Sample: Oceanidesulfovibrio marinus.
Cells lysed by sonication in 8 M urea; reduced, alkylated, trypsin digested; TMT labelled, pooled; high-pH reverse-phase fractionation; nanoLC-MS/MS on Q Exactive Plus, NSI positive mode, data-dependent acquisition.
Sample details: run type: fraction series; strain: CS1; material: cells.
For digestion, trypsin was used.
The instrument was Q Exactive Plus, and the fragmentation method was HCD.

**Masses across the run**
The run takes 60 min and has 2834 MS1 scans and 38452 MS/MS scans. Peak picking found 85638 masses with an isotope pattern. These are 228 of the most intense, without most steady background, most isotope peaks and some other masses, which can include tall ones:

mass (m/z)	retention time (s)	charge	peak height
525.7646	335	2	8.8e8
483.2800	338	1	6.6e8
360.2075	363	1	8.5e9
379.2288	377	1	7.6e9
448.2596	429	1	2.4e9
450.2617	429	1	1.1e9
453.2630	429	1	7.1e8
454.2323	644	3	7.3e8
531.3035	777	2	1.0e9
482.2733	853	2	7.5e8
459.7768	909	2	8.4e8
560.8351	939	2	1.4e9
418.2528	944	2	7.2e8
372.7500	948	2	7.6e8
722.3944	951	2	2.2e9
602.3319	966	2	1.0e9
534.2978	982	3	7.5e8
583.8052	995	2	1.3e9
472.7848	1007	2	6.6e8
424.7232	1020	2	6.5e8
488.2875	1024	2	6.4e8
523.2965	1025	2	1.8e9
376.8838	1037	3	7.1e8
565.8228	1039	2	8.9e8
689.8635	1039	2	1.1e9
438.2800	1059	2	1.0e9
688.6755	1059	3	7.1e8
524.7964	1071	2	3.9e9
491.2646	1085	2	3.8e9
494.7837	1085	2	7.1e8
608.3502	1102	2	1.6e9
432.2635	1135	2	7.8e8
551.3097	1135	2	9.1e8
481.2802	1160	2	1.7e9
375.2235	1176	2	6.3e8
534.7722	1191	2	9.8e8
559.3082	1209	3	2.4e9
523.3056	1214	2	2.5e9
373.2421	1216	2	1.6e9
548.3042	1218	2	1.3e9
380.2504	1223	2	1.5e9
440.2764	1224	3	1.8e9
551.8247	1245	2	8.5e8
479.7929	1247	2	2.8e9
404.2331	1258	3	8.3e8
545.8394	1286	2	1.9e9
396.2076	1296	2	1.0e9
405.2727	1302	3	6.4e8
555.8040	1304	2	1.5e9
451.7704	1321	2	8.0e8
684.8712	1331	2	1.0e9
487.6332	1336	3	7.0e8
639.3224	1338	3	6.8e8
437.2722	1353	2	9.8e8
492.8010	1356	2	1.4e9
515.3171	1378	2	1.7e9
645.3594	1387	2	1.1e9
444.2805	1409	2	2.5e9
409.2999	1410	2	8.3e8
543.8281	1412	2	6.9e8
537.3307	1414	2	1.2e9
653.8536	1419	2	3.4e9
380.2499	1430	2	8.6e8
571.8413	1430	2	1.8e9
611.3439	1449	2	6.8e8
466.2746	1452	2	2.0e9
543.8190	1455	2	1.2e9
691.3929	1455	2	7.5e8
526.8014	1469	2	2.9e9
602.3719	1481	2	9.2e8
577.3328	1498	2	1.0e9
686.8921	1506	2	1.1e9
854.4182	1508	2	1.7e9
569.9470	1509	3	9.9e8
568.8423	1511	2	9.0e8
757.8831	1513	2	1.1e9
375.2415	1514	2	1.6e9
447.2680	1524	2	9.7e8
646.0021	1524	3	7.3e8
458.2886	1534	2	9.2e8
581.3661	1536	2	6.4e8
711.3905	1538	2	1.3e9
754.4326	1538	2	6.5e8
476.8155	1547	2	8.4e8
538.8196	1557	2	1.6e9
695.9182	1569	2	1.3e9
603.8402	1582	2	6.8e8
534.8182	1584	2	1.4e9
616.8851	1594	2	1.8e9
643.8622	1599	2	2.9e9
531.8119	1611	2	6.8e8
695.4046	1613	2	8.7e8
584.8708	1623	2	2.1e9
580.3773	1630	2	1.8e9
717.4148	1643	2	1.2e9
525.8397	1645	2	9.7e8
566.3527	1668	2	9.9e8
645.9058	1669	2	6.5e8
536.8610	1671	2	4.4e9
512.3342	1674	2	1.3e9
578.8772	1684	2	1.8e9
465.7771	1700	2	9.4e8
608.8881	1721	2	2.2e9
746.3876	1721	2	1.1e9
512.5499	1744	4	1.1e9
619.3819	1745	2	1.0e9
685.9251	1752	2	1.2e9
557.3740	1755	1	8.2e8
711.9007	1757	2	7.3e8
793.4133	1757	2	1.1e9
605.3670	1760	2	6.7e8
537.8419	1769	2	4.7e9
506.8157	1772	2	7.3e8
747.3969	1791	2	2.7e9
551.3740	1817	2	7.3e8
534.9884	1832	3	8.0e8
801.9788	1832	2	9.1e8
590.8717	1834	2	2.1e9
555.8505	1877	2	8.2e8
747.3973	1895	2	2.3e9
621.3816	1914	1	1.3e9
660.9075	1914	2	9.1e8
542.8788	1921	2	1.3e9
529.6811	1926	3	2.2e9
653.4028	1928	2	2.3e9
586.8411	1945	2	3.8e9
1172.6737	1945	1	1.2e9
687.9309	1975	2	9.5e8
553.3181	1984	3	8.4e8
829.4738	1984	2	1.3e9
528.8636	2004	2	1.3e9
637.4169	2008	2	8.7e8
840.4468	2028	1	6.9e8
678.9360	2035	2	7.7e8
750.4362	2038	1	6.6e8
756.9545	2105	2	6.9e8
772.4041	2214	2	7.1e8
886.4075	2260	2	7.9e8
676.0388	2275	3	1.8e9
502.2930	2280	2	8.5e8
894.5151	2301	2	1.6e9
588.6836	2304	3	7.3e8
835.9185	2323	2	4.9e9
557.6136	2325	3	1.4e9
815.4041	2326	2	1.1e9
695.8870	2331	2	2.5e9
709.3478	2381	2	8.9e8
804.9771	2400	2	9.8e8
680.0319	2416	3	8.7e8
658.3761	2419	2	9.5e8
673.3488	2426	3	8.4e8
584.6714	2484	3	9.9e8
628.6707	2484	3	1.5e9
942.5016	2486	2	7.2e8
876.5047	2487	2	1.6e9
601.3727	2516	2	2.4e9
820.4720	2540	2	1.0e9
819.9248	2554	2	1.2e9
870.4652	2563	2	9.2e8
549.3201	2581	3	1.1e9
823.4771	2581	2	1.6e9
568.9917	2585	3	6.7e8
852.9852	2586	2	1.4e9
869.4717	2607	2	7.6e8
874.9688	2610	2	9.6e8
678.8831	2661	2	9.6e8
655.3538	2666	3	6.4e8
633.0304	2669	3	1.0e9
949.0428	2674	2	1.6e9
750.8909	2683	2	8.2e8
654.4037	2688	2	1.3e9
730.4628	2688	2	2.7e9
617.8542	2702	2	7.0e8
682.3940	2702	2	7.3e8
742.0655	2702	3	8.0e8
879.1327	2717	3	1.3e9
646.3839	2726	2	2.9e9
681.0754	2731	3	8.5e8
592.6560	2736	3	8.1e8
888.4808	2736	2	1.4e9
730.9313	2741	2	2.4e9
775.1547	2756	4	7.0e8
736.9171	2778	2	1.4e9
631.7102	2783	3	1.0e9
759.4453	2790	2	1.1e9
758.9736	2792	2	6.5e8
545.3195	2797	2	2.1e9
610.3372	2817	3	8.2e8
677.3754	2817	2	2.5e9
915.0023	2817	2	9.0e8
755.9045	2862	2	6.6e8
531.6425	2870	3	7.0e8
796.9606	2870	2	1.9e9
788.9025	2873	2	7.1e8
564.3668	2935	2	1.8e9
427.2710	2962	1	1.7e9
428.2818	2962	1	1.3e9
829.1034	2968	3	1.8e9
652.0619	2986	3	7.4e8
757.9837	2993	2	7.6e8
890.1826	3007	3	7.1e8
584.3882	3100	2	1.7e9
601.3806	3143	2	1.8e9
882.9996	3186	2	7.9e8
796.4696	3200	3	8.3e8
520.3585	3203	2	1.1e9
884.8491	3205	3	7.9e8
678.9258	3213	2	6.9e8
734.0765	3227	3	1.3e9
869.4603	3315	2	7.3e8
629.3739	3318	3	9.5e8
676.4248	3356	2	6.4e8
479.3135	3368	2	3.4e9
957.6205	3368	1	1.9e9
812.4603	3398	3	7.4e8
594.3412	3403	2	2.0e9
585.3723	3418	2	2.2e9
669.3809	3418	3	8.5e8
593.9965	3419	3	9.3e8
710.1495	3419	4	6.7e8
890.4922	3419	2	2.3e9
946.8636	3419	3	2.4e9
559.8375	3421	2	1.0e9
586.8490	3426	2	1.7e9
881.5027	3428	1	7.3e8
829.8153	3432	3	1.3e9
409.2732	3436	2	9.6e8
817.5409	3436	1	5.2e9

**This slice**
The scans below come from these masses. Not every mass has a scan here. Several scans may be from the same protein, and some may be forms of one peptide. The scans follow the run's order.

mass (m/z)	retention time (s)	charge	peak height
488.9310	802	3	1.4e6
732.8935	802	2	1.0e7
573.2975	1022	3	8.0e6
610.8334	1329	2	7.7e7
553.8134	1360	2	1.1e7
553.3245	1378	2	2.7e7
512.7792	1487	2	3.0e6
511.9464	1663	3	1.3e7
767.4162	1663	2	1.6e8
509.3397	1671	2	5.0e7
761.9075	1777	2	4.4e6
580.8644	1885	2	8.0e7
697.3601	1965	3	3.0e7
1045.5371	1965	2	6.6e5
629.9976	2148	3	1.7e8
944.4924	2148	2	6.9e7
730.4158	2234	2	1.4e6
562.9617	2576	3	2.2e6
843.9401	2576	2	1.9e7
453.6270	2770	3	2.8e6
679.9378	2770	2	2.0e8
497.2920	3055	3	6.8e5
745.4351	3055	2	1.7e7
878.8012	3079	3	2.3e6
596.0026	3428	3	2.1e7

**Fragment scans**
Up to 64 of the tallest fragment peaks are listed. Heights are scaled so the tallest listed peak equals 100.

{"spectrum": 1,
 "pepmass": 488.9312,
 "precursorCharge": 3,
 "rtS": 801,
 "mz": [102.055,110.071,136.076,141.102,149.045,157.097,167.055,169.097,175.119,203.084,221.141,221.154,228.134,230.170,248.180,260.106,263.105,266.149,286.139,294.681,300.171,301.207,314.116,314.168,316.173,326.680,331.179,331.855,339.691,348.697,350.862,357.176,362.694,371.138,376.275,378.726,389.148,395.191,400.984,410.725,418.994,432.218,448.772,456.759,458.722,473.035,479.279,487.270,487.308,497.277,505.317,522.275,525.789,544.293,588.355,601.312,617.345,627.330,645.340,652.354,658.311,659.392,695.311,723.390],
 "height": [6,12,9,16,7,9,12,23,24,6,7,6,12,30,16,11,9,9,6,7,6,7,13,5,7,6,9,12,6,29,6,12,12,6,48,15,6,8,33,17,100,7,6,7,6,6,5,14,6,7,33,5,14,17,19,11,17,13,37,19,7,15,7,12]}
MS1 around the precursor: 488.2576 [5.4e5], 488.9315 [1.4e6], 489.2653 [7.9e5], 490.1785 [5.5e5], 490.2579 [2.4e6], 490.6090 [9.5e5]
What it could be:
- (+229.16)-AADGTPAM(+15.99)EK(+229.16) - confident
What each peak is: 376.275 y(1) +K(+229.16), 505.317 y(2) +E, 652.354 y(3) +M(+15.99), 326.680 y(3)(2+), 723.390 y(4) +A, 410.725 y(5)(2+) +P, 301.207 b(1) +(+229.16)-A, 487.270 b(3) +AD, 544.293 b(4) +G, 645.340 b(5) +T, 487.308 y(2)-18, 588.355 y(3)-64, 294.681 y(3)-64(2+), 659.392 y(4)-64, 378.726 y(5)-64(2+), 627.330 b(5)-18, 617.345 a(5), 102.055 imm E, 230.170 cleaved tag

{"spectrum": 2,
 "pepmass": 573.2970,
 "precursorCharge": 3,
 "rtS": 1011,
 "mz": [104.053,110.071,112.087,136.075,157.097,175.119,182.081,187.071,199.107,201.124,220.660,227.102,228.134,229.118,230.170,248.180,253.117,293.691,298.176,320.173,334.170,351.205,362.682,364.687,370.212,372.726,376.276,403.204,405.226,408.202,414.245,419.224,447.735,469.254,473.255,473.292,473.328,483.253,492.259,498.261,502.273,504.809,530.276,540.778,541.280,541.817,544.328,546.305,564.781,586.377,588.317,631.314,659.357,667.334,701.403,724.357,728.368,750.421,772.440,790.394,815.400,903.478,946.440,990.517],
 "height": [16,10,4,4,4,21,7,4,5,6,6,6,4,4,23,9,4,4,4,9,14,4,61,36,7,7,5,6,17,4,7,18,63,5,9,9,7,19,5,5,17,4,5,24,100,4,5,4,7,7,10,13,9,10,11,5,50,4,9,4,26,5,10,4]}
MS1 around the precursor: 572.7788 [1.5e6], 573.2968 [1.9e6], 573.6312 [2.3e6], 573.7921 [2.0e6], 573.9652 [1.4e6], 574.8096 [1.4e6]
What it could be:
- LDK(+229.16)DAMSPEVNNR - confident
What each peak is: 175.119 y(1) +R, 403.204 y(3) +NN, 502.273 y(4) +V, 631.314 y(5) +E, 728.368 y(6) +P, 364.687 y(6)(2+), 815.400 y(7) +S, 408.202 y(7)(2+), 946.440 y(8) +M, 229.118 b(2) +LD, 586.377 b(3) +K(+229.16), 293.691 b(3)(2+), 701.403 b(4) +D, 351.205 b(4)(2+), 772.440 b(5) +A, 903.478 b(6) +M, 990.517 b(7) +S, 201.124 a(2), 544.328 int. K(+229.16)DA, 588.317 int. DK(+229.16)D, 659.357 int. DK(+229.16)DA, 104.053 imm M, 112.087 imm R-17, 230.170 cleaved tag

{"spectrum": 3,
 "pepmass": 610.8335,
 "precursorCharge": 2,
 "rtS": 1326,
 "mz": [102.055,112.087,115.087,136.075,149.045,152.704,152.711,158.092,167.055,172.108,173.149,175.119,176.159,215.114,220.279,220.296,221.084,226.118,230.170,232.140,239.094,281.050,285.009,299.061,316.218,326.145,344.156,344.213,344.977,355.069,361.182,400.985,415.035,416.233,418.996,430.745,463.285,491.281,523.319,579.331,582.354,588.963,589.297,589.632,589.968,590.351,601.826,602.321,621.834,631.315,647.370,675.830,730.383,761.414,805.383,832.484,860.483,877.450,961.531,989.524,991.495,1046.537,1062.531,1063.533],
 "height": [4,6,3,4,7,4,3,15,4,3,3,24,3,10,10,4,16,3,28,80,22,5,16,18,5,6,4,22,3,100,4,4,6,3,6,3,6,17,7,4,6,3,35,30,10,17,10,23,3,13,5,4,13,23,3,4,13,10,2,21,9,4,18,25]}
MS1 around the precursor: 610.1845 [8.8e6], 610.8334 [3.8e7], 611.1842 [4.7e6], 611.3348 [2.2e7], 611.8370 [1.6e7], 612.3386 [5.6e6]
What it could be:
- (+229.16)-NFVGNVEGR - confident
What each peak is: 175.119 y(1) +R, 232.140 y(2) +G, 361.182 y(3) +E, 631.315 y(6) +GNV, 730.383 y(7) +V, 877.450 y(8) +F, 344.213 b(1) +(+229.16)-N, 491.281 b(2) +F, 590.351 b(3) +V, 647.370 b(4) +G, 761.414 b(5) +N, 860.483 b(6) +V, 989.524 b(7) +E, 1046.537 b(8) +G, 158.092 y(1)-17, 215.114 y(2)-17, 344.156 y(3)-17, 316.218 a(1), 463.285 a(2), 832.484 a(6), 961.531 a(7), 601.826 precursor-18(2+), 602.321 precursor-17(2+), 102.055 imm E, 112.087 imm R-17, 230.170 cleaved tag

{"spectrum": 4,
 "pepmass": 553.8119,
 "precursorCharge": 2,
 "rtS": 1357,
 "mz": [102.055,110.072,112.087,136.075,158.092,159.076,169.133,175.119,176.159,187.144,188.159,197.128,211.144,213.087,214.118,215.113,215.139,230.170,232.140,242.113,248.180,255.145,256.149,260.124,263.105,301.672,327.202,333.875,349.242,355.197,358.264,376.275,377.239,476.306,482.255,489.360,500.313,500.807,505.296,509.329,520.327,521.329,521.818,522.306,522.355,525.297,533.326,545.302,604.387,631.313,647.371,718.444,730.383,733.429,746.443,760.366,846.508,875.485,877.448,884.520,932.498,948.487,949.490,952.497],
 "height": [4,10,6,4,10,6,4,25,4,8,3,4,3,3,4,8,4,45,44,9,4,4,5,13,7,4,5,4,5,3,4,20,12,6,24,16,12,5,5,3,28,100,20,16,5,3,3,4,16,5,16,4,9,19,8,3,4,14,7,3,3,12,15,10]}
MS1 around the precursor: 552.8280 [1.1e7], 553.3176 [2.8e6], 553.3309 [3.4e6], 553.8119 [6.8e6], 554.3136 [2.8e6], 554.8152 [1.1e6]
Relative to scan 3, this peptide measures about 114.04 Da lighter. Recurring here: that scan's y(1), y(2), y(6) and y(7). Shifted by that mass: scan 3's b(2) to 377.239 (b(1) here), b(3) to 476.306 (b(2) here), b(4) to 533.326 (b(3) here), b(5) to 647.371 (b(4) here), b(6) to 746.443 (b(5) here).
What it could be:
- (+229.16)-FVGNVEGR - confident
What each peak is: 175.119 y(1) +R, 232.140 y(2) +G, 631.313 y(6), 730.383 y(7) +V, 377.239 b(1) +(+229.16)-F, 476.306 b(2) +V, 533.326 b(3) +G, 647.371 b(4) +N, 746.443 b(5) +V, 875.485 b(6) +E, 932.498 b(7) +G, 158.092 y(1)-17, 215.113 y(2)-17, 349.242 a(1), 718.444 a(5), 545.302 precursor-17(2+), 102.055 imm E, 112.087 imm R-17, 230.170 cleaved tag

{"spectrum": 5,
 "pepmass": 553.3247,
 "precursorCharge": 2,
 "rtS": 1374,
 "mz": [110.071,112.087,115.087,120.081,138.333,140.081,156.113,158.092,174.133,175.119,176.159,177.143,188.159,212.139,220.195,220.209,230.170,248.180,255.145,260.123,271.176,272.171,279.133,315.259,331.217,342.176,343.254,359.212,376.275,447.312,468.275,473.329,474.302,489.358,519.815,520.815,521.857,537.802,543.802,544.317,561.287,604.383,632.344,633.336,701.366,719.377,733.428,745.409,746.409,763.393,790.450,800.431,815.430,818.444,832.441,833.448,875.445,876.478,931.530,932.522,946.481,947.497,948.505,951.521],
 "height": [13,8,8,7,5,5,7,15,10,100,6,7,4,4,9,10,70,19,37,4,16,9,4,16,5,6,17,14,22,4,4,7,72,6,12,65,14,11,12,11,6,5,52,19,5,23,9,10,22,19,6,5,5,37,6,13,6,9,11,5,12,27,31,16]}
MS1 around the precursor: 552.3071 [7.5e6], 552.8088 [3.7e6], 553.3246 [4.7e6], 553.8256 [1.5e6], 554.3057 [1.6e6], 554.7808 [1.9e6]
What it could be:
- (+229.16)-ISSDSVIR - confident
What each peak is: 175.119 y(1) +R, 474.302 y(4) +SVI, 763.393 y(7) +SSD, 343.254 b(1) +(+229.16)-I, 632.344 b(4) +SSD, 719.377 b(5) +S, 818.444 b(6) +V, 931.530 b(7) +I, 158.092 y(1)-17, 271.176 y(2)-17, 701.366 b(5)-18, 800.431 b(6)-18, 315.259 a(1), 790.450 a(6), 544.317 precursor-18(2+), 112.087 imm R-17, 230.170 cleaved tag

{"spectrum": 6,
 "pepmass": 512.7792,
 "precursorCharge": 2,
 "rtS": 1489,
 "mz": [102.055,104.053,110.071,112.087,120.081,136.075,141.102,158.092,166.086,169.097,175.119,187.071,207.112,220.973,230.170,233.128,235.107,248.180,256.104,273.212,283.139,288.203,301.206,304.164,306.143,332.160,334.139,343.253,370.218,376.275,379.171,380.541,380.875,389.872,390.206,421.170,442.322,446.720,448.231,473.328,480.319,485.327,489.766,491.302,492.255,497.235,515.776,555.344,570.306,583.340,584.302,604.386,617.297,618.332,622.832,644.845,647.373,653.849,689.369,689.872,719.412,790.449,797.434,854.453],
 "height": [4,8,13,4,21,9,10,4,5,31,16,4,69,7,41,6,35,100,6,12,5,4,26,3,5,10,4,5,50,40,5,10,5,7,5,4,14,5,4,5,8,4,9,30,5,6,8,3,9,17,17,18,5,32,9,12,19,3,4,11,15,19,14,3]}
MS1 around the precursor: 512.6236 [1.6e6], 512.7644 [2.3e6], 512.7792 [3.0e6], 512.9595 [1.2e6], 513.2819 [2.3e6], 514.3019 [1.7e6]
What it could be:
- SFADLDK(+229.16) - confident
What each peak is: 376.275 y(1) +K(+229.16), 491.302 y(2) +D, 604.386 y(3) +L, 719.412 y(4) +D, 790.449 y(5) +A, 235.107 b(2) +SF, 306.143 b(3) +A, 421.170 b(4) +D, 207.112 a(2), 334.139 int. FAD, 120.081 imm F, 230.170 cleaved tag

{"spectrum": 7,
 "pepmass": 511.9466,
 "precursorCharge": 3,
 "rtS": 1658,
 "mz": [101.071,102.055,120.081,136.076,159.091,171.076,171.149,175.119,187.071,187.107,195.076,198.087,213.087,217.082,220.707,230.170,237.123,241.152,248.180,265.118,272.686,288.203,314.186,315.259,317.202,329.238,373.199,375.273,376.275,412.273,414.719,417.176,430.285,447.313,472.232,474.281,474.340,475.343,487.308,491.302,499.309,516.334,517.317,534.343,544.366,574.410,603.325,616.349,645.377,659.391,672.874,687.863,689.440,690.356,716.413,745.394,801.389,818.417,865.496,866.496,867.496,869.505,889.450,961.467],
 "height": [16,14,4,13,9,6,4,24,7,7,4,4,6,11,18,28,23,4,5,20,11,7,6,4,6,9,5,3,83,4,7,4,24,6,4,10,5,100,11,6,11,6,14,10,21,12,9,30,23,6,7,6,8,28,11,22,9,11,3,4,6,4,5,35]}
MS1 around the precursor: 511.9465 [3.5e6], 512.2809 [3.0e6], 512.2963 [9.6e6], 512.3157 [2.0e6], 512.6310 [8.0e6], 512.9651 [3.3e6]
What it could be:
- (+229.16)-VTSQAQSEWIR - confident
What each peak is: 175.119 y(1) +R, 288.203 y(2) +I, 474.281 y(3) +W, 603.325 y(4) +E, 690.356 y(5) +S, 818.417 y(6) +Q, 889.450 y(7) +A, 329.238 b(1) +(+229.16)-V, 430.285 b(2) +T, 517.317 b(3) +S, 645.377 b(4) +Q, 716.413 b(5) +A, 801.389 y(6)-17, 412.273 b(2)-18, 499.309 b(3)-18, 101.071 imm Q, 102.055 imm E, 159.091 imm W, 230.170 cleaved tag

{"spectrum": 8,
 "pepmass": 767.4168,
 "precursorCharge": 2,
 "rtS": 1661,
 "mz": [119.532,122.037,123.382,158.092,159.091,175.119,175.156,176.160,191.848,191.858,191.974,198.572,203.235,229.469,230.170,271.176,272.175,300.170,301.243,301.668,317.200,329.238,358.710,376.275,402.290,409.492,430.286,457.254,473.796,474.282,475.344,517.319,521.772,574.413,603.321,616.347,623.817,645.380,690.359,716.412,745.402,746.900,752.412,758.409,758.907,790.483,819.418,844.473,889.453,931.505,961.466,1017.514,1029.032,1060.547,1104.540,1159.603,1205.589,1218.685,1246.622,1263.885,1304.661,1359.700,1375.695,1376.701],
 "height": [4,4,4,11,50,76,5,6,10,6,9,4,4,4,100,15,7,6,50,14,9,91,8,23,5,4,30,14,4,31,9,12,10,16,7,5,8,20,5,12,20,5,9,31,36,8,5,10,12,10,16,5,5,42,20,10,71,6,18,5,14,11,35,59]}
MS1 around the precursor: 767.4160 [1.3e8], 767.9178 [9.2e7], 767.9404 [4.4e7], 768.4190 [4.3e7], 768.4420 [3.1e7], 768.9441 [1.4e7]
Same neutral mass as scan 7, in a different charge state and at about the same time. Recurring here: scan 7's b(3), b(4), b(5), y(1), y(3), y(4), y(5) and y(7).
What it could be:
- (+229.16)-VTSQAQSEWIR - confident
What each peak is: 175.119 y(1) +R, 474.282 y(3) +WI, 603.321 y(4) +E, 690.359 y(5) +S, 889.453 y(7) +AQ, 1017.514 y(8) +Q, 1104.540 y(9) +S, 1205.589 y(10) +T, 329.238 b(1) +(+229.16)-V, 430.286 b(2) +T, 517.319 b(3) +S, 645.380 b(4) +Q, 716.412 b(5) +A, 844.473 b(6) +Q, 931.505 b(7) +S, 1060.547 b(8) +E, 1246.622 b(9) +W, 1359.700 b(10) +I, 158.092 y(1)-17, 271.176 y(2)-17, 457.254 y(3)-17, 301.243 a(1), 402.290 a(2), 758.409 precursor-18(2+), 758.907 precursor-17(2+), 272.175 int. WI-28, 300.170 int. WI, 159.091 imm W, 230.170 cleaved tag
Another precursor seems to contribute: (+229.16)-SIGEETDVVK(+229.16) [z=2] - 376.275 y(1), 475.344 y(2), 574.413 y(3), 616.347 b(4), 790.483 y(5), 961.466 b(7), 1159.603 b(9), 1218.685 y(9)

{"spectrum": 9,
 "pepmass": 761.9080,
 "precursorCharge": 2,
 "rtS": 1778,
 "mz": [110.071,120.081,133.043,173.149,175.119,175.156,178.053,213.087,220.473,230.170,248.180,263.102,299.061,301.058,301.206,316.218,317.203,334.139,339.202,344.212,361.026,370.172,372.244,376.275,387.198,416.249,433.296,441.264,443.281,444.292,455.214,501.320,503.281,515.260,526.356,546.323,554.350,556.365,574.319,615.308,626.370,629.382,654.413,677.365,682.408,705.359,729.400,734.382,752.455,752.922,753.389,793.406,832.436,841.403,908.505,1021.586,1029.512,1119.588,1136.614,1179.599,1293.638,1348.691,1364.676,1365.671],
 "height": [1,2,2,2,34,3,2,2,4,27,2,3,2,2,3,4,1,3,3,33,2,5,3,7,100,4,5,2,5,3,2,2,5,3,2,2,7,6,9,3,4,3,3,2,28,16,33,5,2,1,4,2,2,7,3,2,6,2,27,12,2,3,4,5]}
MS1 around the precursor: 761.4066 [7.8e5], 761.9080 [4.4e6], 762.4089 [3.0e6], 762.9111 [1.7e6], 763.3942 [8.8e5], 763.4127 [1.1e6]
What it could be:
- (+229.16)-NPLQPEIDPDR - confident
What each peak is: 175.119 y(1) +R, 387.198 y(3) +PD, 615.308 y(5) +ID, 841.403 y(7) +PE, 1179.599 y(10) +PLQ, 344.212 b(1) +(+229.16)-N, 441.264 b(2) +P, 554.350 b(3) +L, 682.408 b(4) +Q, 908.505 b(6) +PE, 1021.586 b(7) +I, 1136.614 b(8) +D, 1348.691 b(10) +PD, 370.172 y(3)-17, 1119.588 b(8)-17, 316.218 a(1), 526.356 a(3), 654.413 a(4), 753.389 precursor-17(2+), 213.087 int. DP, 339.202 int. PLQ, 455.214 int. PEID, 230.170 cleaved tag

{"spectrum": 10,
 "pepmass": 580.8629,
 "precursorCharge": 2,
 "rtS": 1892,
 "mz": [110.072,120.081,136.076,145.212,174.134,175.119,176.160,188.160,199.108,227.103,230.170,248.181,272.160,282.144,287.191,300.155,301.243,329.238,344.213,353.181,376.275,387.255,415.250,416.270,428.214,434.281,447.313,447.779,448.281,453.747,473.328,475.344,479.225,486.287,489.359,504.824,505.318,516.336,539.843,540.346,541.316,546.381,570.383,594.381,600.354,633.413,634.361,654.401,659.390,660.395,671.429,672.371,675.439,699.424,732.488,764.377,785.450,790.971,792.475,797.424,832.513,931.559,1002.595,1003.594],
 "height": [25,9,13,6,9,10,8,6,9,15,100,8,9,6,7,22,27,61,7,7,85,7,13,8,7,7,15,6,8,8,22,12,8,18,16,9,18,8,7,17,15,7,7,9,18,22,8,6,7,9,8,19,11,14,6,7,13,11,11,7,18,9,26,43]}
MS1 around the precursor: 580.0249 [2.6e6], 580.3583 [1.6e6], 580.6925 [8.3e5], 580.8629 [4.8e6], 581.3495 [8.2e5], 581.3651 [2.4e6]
What it could be:
- (+229.16)-GGAAWIK(+229.16) - confident
What each peak is: 376.275 y(1) +K(+229.16), 489.359 y(2) +I, 675.439 y(3) +W, 287.191 b(1) +(+229.16)-G, 344.213 b(2) +G, 415.250 b(3) +A, 486.287 b(4) +A, 672.371 b(5) +W, 785.450 b(6) +I, 387.255 a(3), 230.170 cleaved tag

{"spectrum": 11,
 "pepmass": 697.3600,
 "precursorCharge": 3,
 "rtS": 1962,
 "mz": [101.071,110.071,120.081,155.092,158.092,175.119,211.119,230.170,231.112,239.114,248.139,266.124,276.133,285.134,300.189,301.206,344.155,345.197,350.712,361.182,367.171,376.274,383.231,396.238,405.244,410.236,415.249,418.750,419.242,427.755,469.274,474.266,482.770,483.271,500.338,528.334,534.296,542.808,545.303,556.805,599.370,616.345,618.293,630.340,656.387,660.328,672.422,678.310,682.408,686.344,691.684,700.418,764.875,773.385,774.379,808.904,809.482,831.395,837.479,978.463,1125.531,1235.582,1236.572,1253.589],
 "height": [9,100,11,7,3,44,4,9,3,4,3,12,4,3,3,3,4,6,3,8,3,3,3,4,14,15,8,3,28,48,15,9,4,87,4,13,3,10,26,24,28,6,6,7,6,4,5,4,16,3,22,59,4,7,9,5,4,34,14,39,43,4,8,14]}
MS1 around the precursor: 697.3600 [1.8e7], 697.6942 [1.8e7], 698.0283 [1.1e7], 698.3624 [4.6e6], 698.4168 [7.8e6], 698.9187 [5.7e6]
What it could be:
- (+229.16)-ANIATHQFFGNDAIADR - confident
What each peak is: 175.119 y(1) +R, 361.182 y(3) +AD, 474.266 y(4) +I, 545.303 y(5) +A, 660.328 y(6) +D, 774.379 y(7) +N, 831.395 y(8) +G, 978.463 y(9) +F, 1125.531 y(10) +F, 1253.589 y(11) +Q, 301.206 b(1) +(+229.16)-A, 415.249 b(2) +N, 528.334 b(3) +I, 599.370 b(4) +A, 700.418 b(5) +T, 837.479 b(6) +H, 419.242 b(6)(2+), 483.271 b(7)(2+) +Q, 556.805 b(8)(2+) +F, 630.340 b(9)(2+) +F, 773.385 b(12)(2+) +GND, 808.904 b(13)(2+) +A, 158.092 y(1)-17, 344.155 y(3)-17, 1235.582 y(11)-18, 1236.572 y(11)-17, 618.293 y(11)-18(2+), 682.408 b(5)-18, 410.236 b(6)-18(2+), 764.875 b(12)-17(2+), 500.338 a(3), 672.422 a(5), 809.482 a(6), 691.684 precursor-17(3+), 211.119 int. TH-28, 239.114 int. TH, 248.139 int. QF-28, 266.124 int. HQ, 276.133 int. QF, 367.171 int. THQ, 101.071 imm Q, 110.071 imm H, 120.081 imm F, 230.170 cleaved tag

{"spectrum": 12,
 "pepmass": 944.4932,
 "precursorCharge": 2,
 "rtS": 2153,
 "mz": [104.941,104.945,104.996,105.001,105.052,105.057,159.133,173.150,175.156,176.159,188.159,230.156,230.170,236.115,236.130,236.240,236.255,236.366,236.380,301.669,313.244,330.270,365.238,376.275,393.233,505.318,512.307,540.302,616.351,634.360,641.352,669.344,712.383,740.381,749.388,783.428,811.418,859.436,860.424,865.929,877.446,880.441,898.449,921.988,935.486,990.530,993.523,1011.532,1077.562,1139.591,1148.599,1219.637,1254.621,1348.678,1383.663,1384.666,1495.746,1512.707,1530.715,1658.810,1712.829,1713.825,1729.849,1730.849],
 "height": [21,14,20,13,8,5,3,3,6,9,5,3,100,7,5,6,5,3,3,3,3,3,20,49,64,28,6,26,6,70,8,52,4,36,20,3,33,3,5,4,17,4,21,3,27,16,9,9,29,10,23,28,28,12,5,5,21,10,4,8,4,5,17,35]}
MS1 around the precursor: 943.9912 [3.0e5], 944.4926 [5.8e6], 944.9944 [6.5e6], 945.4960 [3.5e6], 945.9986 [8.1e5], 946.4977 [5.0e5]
What it could be:
- (+229.16)-YFEAASLQDEEK(+229.16) - confident
What each peak is: 376.275 y(1) +K(+229.16), 505.318 y(2) +E, 634.360 y(3) +E, 749.388 y(4) +D, 877.446 y(5) +Q, 990.530 y(6) +L, 1077.562 y(7) +S, 1148.599 y(8) +A, 1219.637 y(9) +A, 1348.678 y(10) +E, 1495.746 y(11) +F, 393.233 b(1) +(+229.16)-Y, 540.302 b(2) +F, 669.344 b(3) +E, 740.381 b(4) +A, 811.418 b(5) +A, 898.449 b(6) +S, 1011.532 b(7) +L, 1139.591 b(8) +Q, 1254.621 b(9) +D, 1383.663 b(10) +E, 1512.707 b(11) +E, 616.351 y(3)-18, 859.436 y(5)-18, 860.424 y(5)-17, 880.441 b(6)-18, 993.523 b(7)-18, 365.238 a(1), 512.307 a(2), 641.352 a(3), 712.383 a(4), 783.428 a(5), 935.486 precursor-18(2+), 230.170 cleaved tag, 1384.666 b(10)+i

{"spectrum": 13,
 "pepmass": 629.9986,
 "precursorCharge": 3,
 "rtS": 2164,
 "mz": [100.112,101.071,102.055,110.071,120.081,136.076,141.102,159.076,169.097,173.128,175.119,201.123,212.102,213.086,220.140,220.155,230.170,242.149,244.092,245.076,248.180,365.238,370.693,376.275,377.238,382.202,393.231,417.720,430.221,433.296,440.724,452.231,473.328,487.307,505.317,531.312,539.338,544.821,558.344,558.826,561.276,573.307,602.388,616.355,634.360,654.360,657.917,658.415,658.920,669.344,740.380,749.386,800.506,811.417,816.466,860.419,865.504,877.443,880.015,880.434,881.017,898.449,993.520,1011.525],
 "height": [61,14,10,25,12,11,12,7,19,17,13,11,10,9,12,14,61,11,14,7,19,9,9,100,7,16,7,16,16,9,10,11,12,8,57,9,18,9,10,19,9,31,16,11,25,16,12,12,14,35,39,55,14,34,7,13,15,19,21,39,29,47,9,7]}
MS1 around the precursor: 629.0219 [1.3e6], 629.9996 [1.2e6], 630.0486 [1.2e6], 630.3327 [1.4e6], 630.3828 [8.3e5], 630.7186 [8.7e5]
Same neutral mass as scan 12, at another charge and at about the same time. Recurring here: scan 12's b(5), b(6), b(7), y(1), y(2), y(3), y(4) and y(5).
What it could be:
- (+229.16)-YFEAASLQDEEK(+229.16) - confident
What each peak is: 376.275 y(1) +K(+229.16), 505.317 y(2) +E, 634.360 y(3) +E, 749.386 y(4) +D, 877.443 y(5) +Q, 393.231 b(1) +(+229.16)-Y, 669.344 b(3) +FE, 740.380 b(4) +A, 811.417 b(5) +A, 898.449 b(6) +S, 1011.525 b(7) +L, 487.307 y(2)-18, 616.355 y(3)-18, 860.419 y(5)-17, 430.221 y(5)-18(2+), 880.434 b(6)-18, 993.520 b(7)-18, 365.238 a(1), 159.076 int. AS, 173.128 int. SL-28, 201.123 int. SL, 242.149 int. LQ, 244.092 int. QD, 245.076 int. DE, 101.071 imm Q, 102.055 imm E, 120.081 imm F, 136.076 imm Y, 230.170 cleaved tag

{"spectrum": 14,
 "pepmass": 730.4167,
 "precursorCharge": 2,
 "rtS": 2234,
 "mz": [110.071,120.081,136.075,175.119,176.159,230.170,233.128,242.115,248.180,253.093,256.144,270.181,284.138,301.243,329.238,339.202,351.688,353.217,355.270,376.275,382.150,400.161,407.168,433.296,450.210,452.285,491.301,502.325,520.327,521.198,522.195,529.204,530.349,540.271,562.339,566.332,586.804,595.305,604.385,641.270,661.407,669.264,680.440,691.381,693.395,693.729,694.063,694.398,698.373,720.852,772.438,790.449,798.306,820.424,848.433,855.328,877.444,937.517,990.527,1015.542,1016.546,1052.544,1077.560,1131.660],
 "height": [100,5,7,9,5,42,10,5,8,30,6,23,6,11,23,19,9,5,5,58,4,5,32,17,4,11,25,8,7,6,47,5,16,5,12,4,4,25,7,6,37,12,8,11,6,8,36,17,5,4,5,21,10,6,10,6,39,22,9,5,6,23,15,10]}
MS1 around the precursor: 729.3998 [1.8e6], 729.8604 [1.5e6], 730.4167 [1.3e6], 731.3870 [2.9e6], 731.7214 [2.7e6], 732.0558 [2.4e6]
What it could be:
- VGLLSIGEEEGK(+229.16) - confident
What each peak is: 376.275 y(1) +K(+229.16), 433.296 y(2) +G, 562.339 y(3) +E, 691.381 y(4) +E, 820.424 y(5) +E, 877.444 y(6) +G, 990.527 y(7) +I, 1077.560 y(8) +S, 270.181 b(3) +VGL, 452.285 b(5)-18, 230.170 cleaved tag

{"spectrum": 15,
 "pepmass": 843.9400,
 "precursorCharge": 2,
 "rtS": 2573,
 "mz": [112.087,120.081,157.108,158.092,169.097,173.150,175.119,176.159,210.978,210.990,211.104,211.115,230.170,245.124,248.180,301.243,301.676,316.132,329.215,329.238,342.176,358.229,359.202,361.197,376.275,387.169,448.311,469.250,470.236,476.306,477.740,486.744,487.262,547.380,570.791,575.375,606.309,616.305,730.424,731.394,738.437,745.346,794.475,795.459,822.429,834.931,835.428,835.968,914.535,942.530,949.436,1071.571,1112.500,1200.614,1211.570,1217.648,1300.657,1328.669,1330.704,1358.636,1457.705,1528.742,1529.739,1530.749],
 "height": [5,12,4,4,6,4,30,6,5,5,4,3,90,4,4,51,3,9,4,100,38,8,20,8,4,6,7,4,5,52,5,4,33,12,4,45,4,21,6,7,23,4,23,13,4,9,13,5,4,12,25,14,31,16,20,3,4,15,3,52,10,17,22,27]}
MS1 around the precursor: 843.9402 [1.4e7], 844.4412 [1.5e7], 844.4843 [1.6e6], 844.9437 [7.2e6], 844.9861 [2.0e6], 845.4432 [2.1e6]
What it could be:
- (+229.16)-VFVYGFEEQPSR - confident
What each peak is: 175.119 y(1) +R, 359.202 y(3) +PS, 487.262 y(4) +Q, 616.305 y(5) +E, 745.346 y(6) +E, 949.436 y(8) +GF, 1112.500 y(9) +Y, 1211.570 y(10) +V, 1358.636 y(11) +F, 329.238 b(1) +(+229.16)-V, 476.306 b(2) +F, 575.375 b(3) +V, 738.437 b(4) +Y, 795.459 b(5) +G, 942.530 b(6) +F, 1071.571 b(7) +E, 1200.614 b(8) +E, 1328.669 b(9) +Q, 157.108 y(1)-18, 158.092 y(1)-17, 245.124 y(2)-17, 342.176 y(3)-17, 469.250 y(4)-18, 470.236 y(4)-17, 301.243 a(1), 448.311 a(2), 547.380 a(3), 914.535 a(6), 834.931 precursor-18(2+), 835.428 precursor-17(2+), 112.087 imm R-17, 120.081 imm F, 230.170 cleaved tag

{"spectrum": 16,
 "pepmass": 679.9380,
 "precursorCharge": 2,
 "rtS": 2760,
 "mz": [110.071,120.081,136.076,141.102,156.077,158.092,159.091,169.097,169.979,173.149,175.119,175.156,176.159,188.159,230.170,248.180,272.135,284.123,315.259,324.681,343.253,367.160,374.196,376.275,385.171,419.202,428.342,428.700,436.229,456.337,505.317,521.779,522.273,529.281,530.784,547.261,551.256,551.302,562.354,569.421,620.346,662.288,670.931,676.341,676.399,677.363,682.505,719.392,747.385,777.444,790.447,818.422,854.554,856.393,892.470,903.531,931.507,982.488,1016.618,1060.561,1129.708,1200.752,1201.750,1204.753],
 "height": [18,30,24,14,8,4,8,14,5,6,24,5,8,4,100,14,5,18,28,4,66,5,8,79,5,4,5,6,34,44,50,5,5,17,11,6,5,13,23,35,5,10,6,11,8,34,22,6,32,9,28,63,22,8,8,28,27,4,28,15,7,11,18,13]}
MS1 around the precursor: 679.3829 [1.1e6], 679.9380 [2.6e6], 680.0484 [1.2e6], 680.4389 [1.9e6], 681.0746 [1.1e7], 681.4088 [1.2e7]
What it could be:
- (+229.16)-IILLGDEK(+229.16) - confident
What each peak is: 376.275 y(1) +K(+229.16), 505.317 y(2) +E, 620.346 y(3) +D, 677.363 y(4) +G, 790.447 y(5) +L, 903.531 y(6) +L, 1016.618 y(7) +I, 343.253 b(1) +(+229.16)-I, 456.337 b(2) +I, 569.421 b(3) +L, 682.505 b(4) +L, 854.554 b(6) +GD, 315.259 a(1), 428.342 a(2), 670.931 precursor-18(2+), 230.170 cleaved tag

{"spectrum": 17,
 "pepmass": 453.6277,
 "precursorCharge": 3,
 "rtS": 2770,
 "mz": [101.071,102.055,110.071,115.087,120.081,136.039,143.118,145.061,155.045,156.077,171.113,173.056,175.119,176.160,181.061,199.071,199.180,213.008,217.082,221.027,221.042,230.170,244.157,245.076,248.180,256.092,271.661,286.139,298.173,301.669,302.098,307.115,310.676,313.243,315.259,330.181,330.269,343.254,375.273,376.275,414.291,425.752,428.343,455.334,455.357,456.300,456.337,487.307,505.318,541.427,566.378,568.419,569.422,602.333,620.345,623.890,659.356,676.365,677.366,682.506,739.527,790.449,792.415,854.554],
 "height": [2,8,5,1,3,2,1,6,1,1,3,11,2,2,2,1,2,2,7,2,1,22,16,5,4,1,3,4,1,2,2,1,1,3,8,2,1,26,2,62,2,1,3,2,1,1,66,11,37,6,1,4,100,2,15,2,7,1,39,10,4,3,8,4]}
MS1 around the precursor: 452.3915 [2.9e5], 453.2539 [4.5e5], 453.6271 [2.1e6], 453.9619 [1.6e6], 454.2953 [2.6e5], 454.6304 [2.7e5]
Same neutral mass as scan 16, in a different charge state and at about the same time. Shared peaks include that scan's b(3), b(4), b(6), y(1), y(2), y(3), y(4) and y(5).
What it could be:
- (+229.16)-IILLGDEK(+229.16) - confident
What each peak is: 376.275 y(1) +K(+229.16), 505.318 y(2) +E, 620.345 y(3) +D, 310.676 y(3)(2+), 677.366 y(4) +G, 790.449 y(5) +L, 343.254 b(1) +(+229.16)-I, 456.337 b(2) +I, 569.422 b(3) +L, 682.506 b(4) +L, 739.527 b(5) +G, 854.554 b(6) +D, 487.307 y(2)-18, 244.157 y(2)-18(2+), 602.333 y(3)-18, 301.669 y(3)-18(2+), 659.356 y(4)-18, 330.181 y(4)-18(2+), 315.259 a(1), 428.343 a(2), 541.427 a(3), 143.118 int. LG-28, 145.061 int. GD-28, 171.113 int. LG, 173.056 int. GD, 217.082 int. DE-28, 245.076 int. DE, 286.139 int. LGD, 302.098 int. GDE, 102.055 imm E, 230.170 cleaved tag

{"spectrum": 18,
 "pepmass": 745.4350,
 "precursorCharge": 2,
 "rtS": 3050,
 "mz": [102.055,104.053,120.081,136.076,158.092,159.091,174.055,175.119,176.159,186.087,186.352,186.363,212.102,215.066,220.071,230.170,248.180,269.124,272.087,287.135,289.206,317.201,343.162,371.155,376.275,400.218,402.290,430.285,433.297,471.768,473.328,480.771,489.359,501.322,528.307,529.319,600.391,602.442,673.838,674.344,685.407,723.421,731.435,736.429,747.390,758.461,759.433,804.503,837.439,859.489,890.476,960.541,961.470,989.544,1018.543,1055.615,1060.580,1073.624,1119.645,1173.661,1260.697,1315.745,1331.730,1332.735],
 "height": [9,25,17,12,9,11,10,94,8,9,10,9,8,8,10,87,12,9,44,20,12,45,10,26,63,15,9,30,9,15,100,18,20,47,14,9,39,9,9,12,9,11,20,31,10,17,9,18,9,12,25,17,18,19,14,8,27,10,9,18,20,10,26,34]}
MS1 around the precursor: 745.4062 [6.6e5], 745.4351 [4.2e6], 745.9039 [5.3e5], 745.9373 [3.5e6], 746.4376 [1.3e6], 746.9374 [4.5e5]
What it could be:
- (+229.16)-SLAVMQTLLER - confident
What each peak is: 175.119 y(1) +R, 759.433 y(6), 890.476 y(7) +M, 989.544 y(8) +V, 1060.580 y(9) +A, 1173.661 y(10) +L, 317.201 b(1) +(+229.16)-S, 430.285 b(2) +L, 501.322 b(3) +A, 600.391 b(4) +V, 731.435 b(5) +M, 859.489 b(6) +Q, 960.541 b(7) +T, 1073.624 b(8) +L, 1315.745 b(10) +LE, 158.092 y(1)-17, 287.135 y(2)-17, 400.218 y(3)-17, 1055.615 b(8)-18, 289.206 a(1), 402.290 a(2), 473.328 a(3), 736.429 precursor-18(2+), 102.055 imm E, 104.053 imm M, 230.170 cleaved tag

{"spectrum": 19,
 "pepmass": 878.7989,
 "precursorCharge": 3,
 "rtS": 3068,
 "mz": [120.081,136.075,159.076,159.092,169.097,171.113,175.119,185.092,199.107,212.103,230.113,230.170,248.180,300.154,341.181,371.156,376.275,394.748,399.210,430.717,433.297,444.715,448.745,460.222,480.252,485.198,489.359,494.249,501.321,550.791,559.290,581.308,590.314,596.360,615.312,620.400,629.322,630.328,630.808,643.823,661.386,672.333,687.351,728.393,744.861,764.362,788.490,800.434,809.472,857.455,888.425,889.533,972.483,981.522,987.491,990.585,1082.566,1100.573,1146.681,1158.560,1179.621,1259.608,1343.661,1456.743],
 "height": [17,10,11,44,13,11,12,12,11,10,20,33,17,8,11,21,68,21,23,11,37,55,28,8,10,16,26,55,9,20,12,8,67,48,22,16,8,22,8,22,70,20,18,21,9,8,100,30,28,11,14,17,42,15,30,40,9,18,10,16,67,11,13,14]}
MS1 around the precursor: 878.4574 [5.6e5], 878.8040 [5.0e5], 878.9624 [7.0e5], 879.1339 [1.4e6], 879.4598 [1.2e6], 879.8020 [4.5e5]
What it could be:
- (+229.16)-N(+0.98)DVAGLGDWTQTGVTTPAMLK(+229.16) - confident
What each peak is: 376.275 y(1) +K(+229.16), 489.359 y(2) +L, 620.400 y(3) +M, 788.490 y(5) +PA, 394.748 y(5)(2+), 889.533 y(6) +T, 990.585 y(7) +T, 1146.681 y(9) +GV, 460.222 b(2) +(+229.16)-N(+0.98)D, 559.290 b(3) +V, 630.328 b(4) +A, 687.351 b(5) +G, 800.434 b(6) +L, 857.455 b(7) +G, 972.483 b(8) +D, 1158.560 b(9) +W, 1259.608 b(10) +T, 300.154 int. TTP, 159.092 imm W, 230.170 cleaved tag

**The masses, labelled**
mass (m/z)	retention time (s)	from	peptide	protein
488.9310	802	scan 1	(+229.16)-AADGTPAM(+15.99)EK(+229.16)	Glycine/betaine ABC transporter substrate-binding protein (A0ABX6NI35)
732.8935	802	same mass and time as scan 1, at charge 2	(+229.16)-AADGTPAM(+15.99)EK(+229.16)	Glycine/betaine ABC transporter substrate-binding protein (A0ABX6NI35)
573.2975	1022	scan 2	LDK(+229.16)DAMSPEVNNR	Disulfide bond formation protein DsbA (A0ABX6NGT6)
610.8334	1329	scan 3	(+229.16)-NFVGNVEGR	plsX
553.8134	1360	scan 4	(+229.16)-FVGNVEGR	plsX
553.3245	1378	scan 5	(+229.16)-ISSDSVIR	UDP:flavonoid glycosyltransferase YjiC, YdhE family (A0ABX6NDK3)
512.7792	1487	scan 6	SFADLDK(+229.16)	Glycine/betaine ABC transporter substrate-binding protein (A0ABX6NI35)
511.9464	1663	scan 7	(+229.16)-VTSQAQSEWIR	Glycine/betaine ABC transporter substrate-binding protein (A0ABX6NI35)
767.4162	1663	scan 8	(+229.16)-VTSQAQSEWIR	Glycine/betaine ABC transporter substrate-binding protein (A0ABX6NI35)
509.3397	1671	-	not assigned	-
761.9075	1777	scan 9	(+229.16)-NPLQPEIDPDR	Disulfide bond formation protein DsbA (A0ABX6NGT6)
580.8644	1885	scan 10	(+229.16)-GGAAWIK(+229.16)	Disulfide bond formation protein DsbA (A0ABX6NGT6)
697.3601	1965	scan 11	(+229.16)-ANIATHQFFGNDAIADR	UDP:flavonoid glycosyltransferase YjiC, YdhE family (A0ABX6NDK3)
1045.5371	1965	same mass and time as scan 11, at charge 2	(+229.16)-ANIATHQFFGNDAIADR	UDP:flavonoid glycosyltransferase YjiC, YdhE family (A0ABX6NDK3)
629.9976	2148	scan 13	(+229.16)-YFEAASLQDEEK(+229.16)	Disulfide bond formation protein DsbA (A0ABX6NGT6)
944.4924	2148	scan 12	(+229.16)-YFEAASLQDEEK(+229.16)	Disulfide bond formation protein DsbA (A0ABX6NGT6)
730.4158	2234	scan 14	VGLLSIGEEEGK(+229.16)	plsX
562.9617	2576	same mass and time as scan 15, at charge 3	(+229.16)-VFVYGFEEQPSR	UDP:flavonoid glycosyltransferase YjiC, YdhE family (A0ABX6NDK3)
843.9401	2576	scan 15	(+229.16)-VFVYGFEEQPSR	UDP:flavonoid glycosyltransferase YjiC, YdhE family (A0ABX6NDK3)
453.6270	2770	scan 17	(+229.16)-IILLGDEK(+229.16)	plsX
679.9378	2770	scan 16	(+229.16)-IILLGDEK(+229.16)	plsX
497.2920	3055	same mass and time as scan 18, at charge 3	(+229.16)-SLAVMQTLLER	UDP:flavonoid glycosyltransferase YjiC, YdhE family (A0ABX6NDK3)
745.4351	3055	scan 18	(+229.16)-SLAVMQTLLER	UDP:flavonoid glycosyltransferase YjiC, YdhE family (A0ABX6NDK3)
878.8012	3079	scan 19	(+229.16)-N(+0.98)DVAGLGDWTQTGVTTPAMLK(+229.16)	Glycine/betaine ABC transporter substrate-binding protein (A0ABX6NI35)
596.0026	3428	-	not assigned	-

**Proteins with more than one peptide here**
- Scans 1, 6, 7, 8 and 19: 4 peptides of Glycine/betaine ABC transporter substrate-binding protein (E8L03_12620, A0ABX6NI35). These scans cover residues 125-131, 159-179, 249-259 and 292-301 of its 306 residues.
- Scans 2, 9, 10, 12 and 13: 4 peptides of Disulfide bond formation protein DsbA (E8L03_08500, A0ABX6NGT6). These scans cover residues 84-94, 156-167, 185-191 and 204-216 of its 287 residues.
- Scans 3, 4, 14, 16 and 17: 4 peptides of Phosphate acyltransferase (plsX, A0A6P1ZE44). These scans cover residues 55-62, 196-207 and 225-233 of its 364 residues.
- Scans 5, 11, 15 and 18: 4 peptides of UDP:flavonoid glycosyltransferase YjiC, YdhE family (E8L03_05545, A0ABX6NDK3). These scans cover residues 19-29, 147-154, 225-236 and 327-343 of its 349 residues.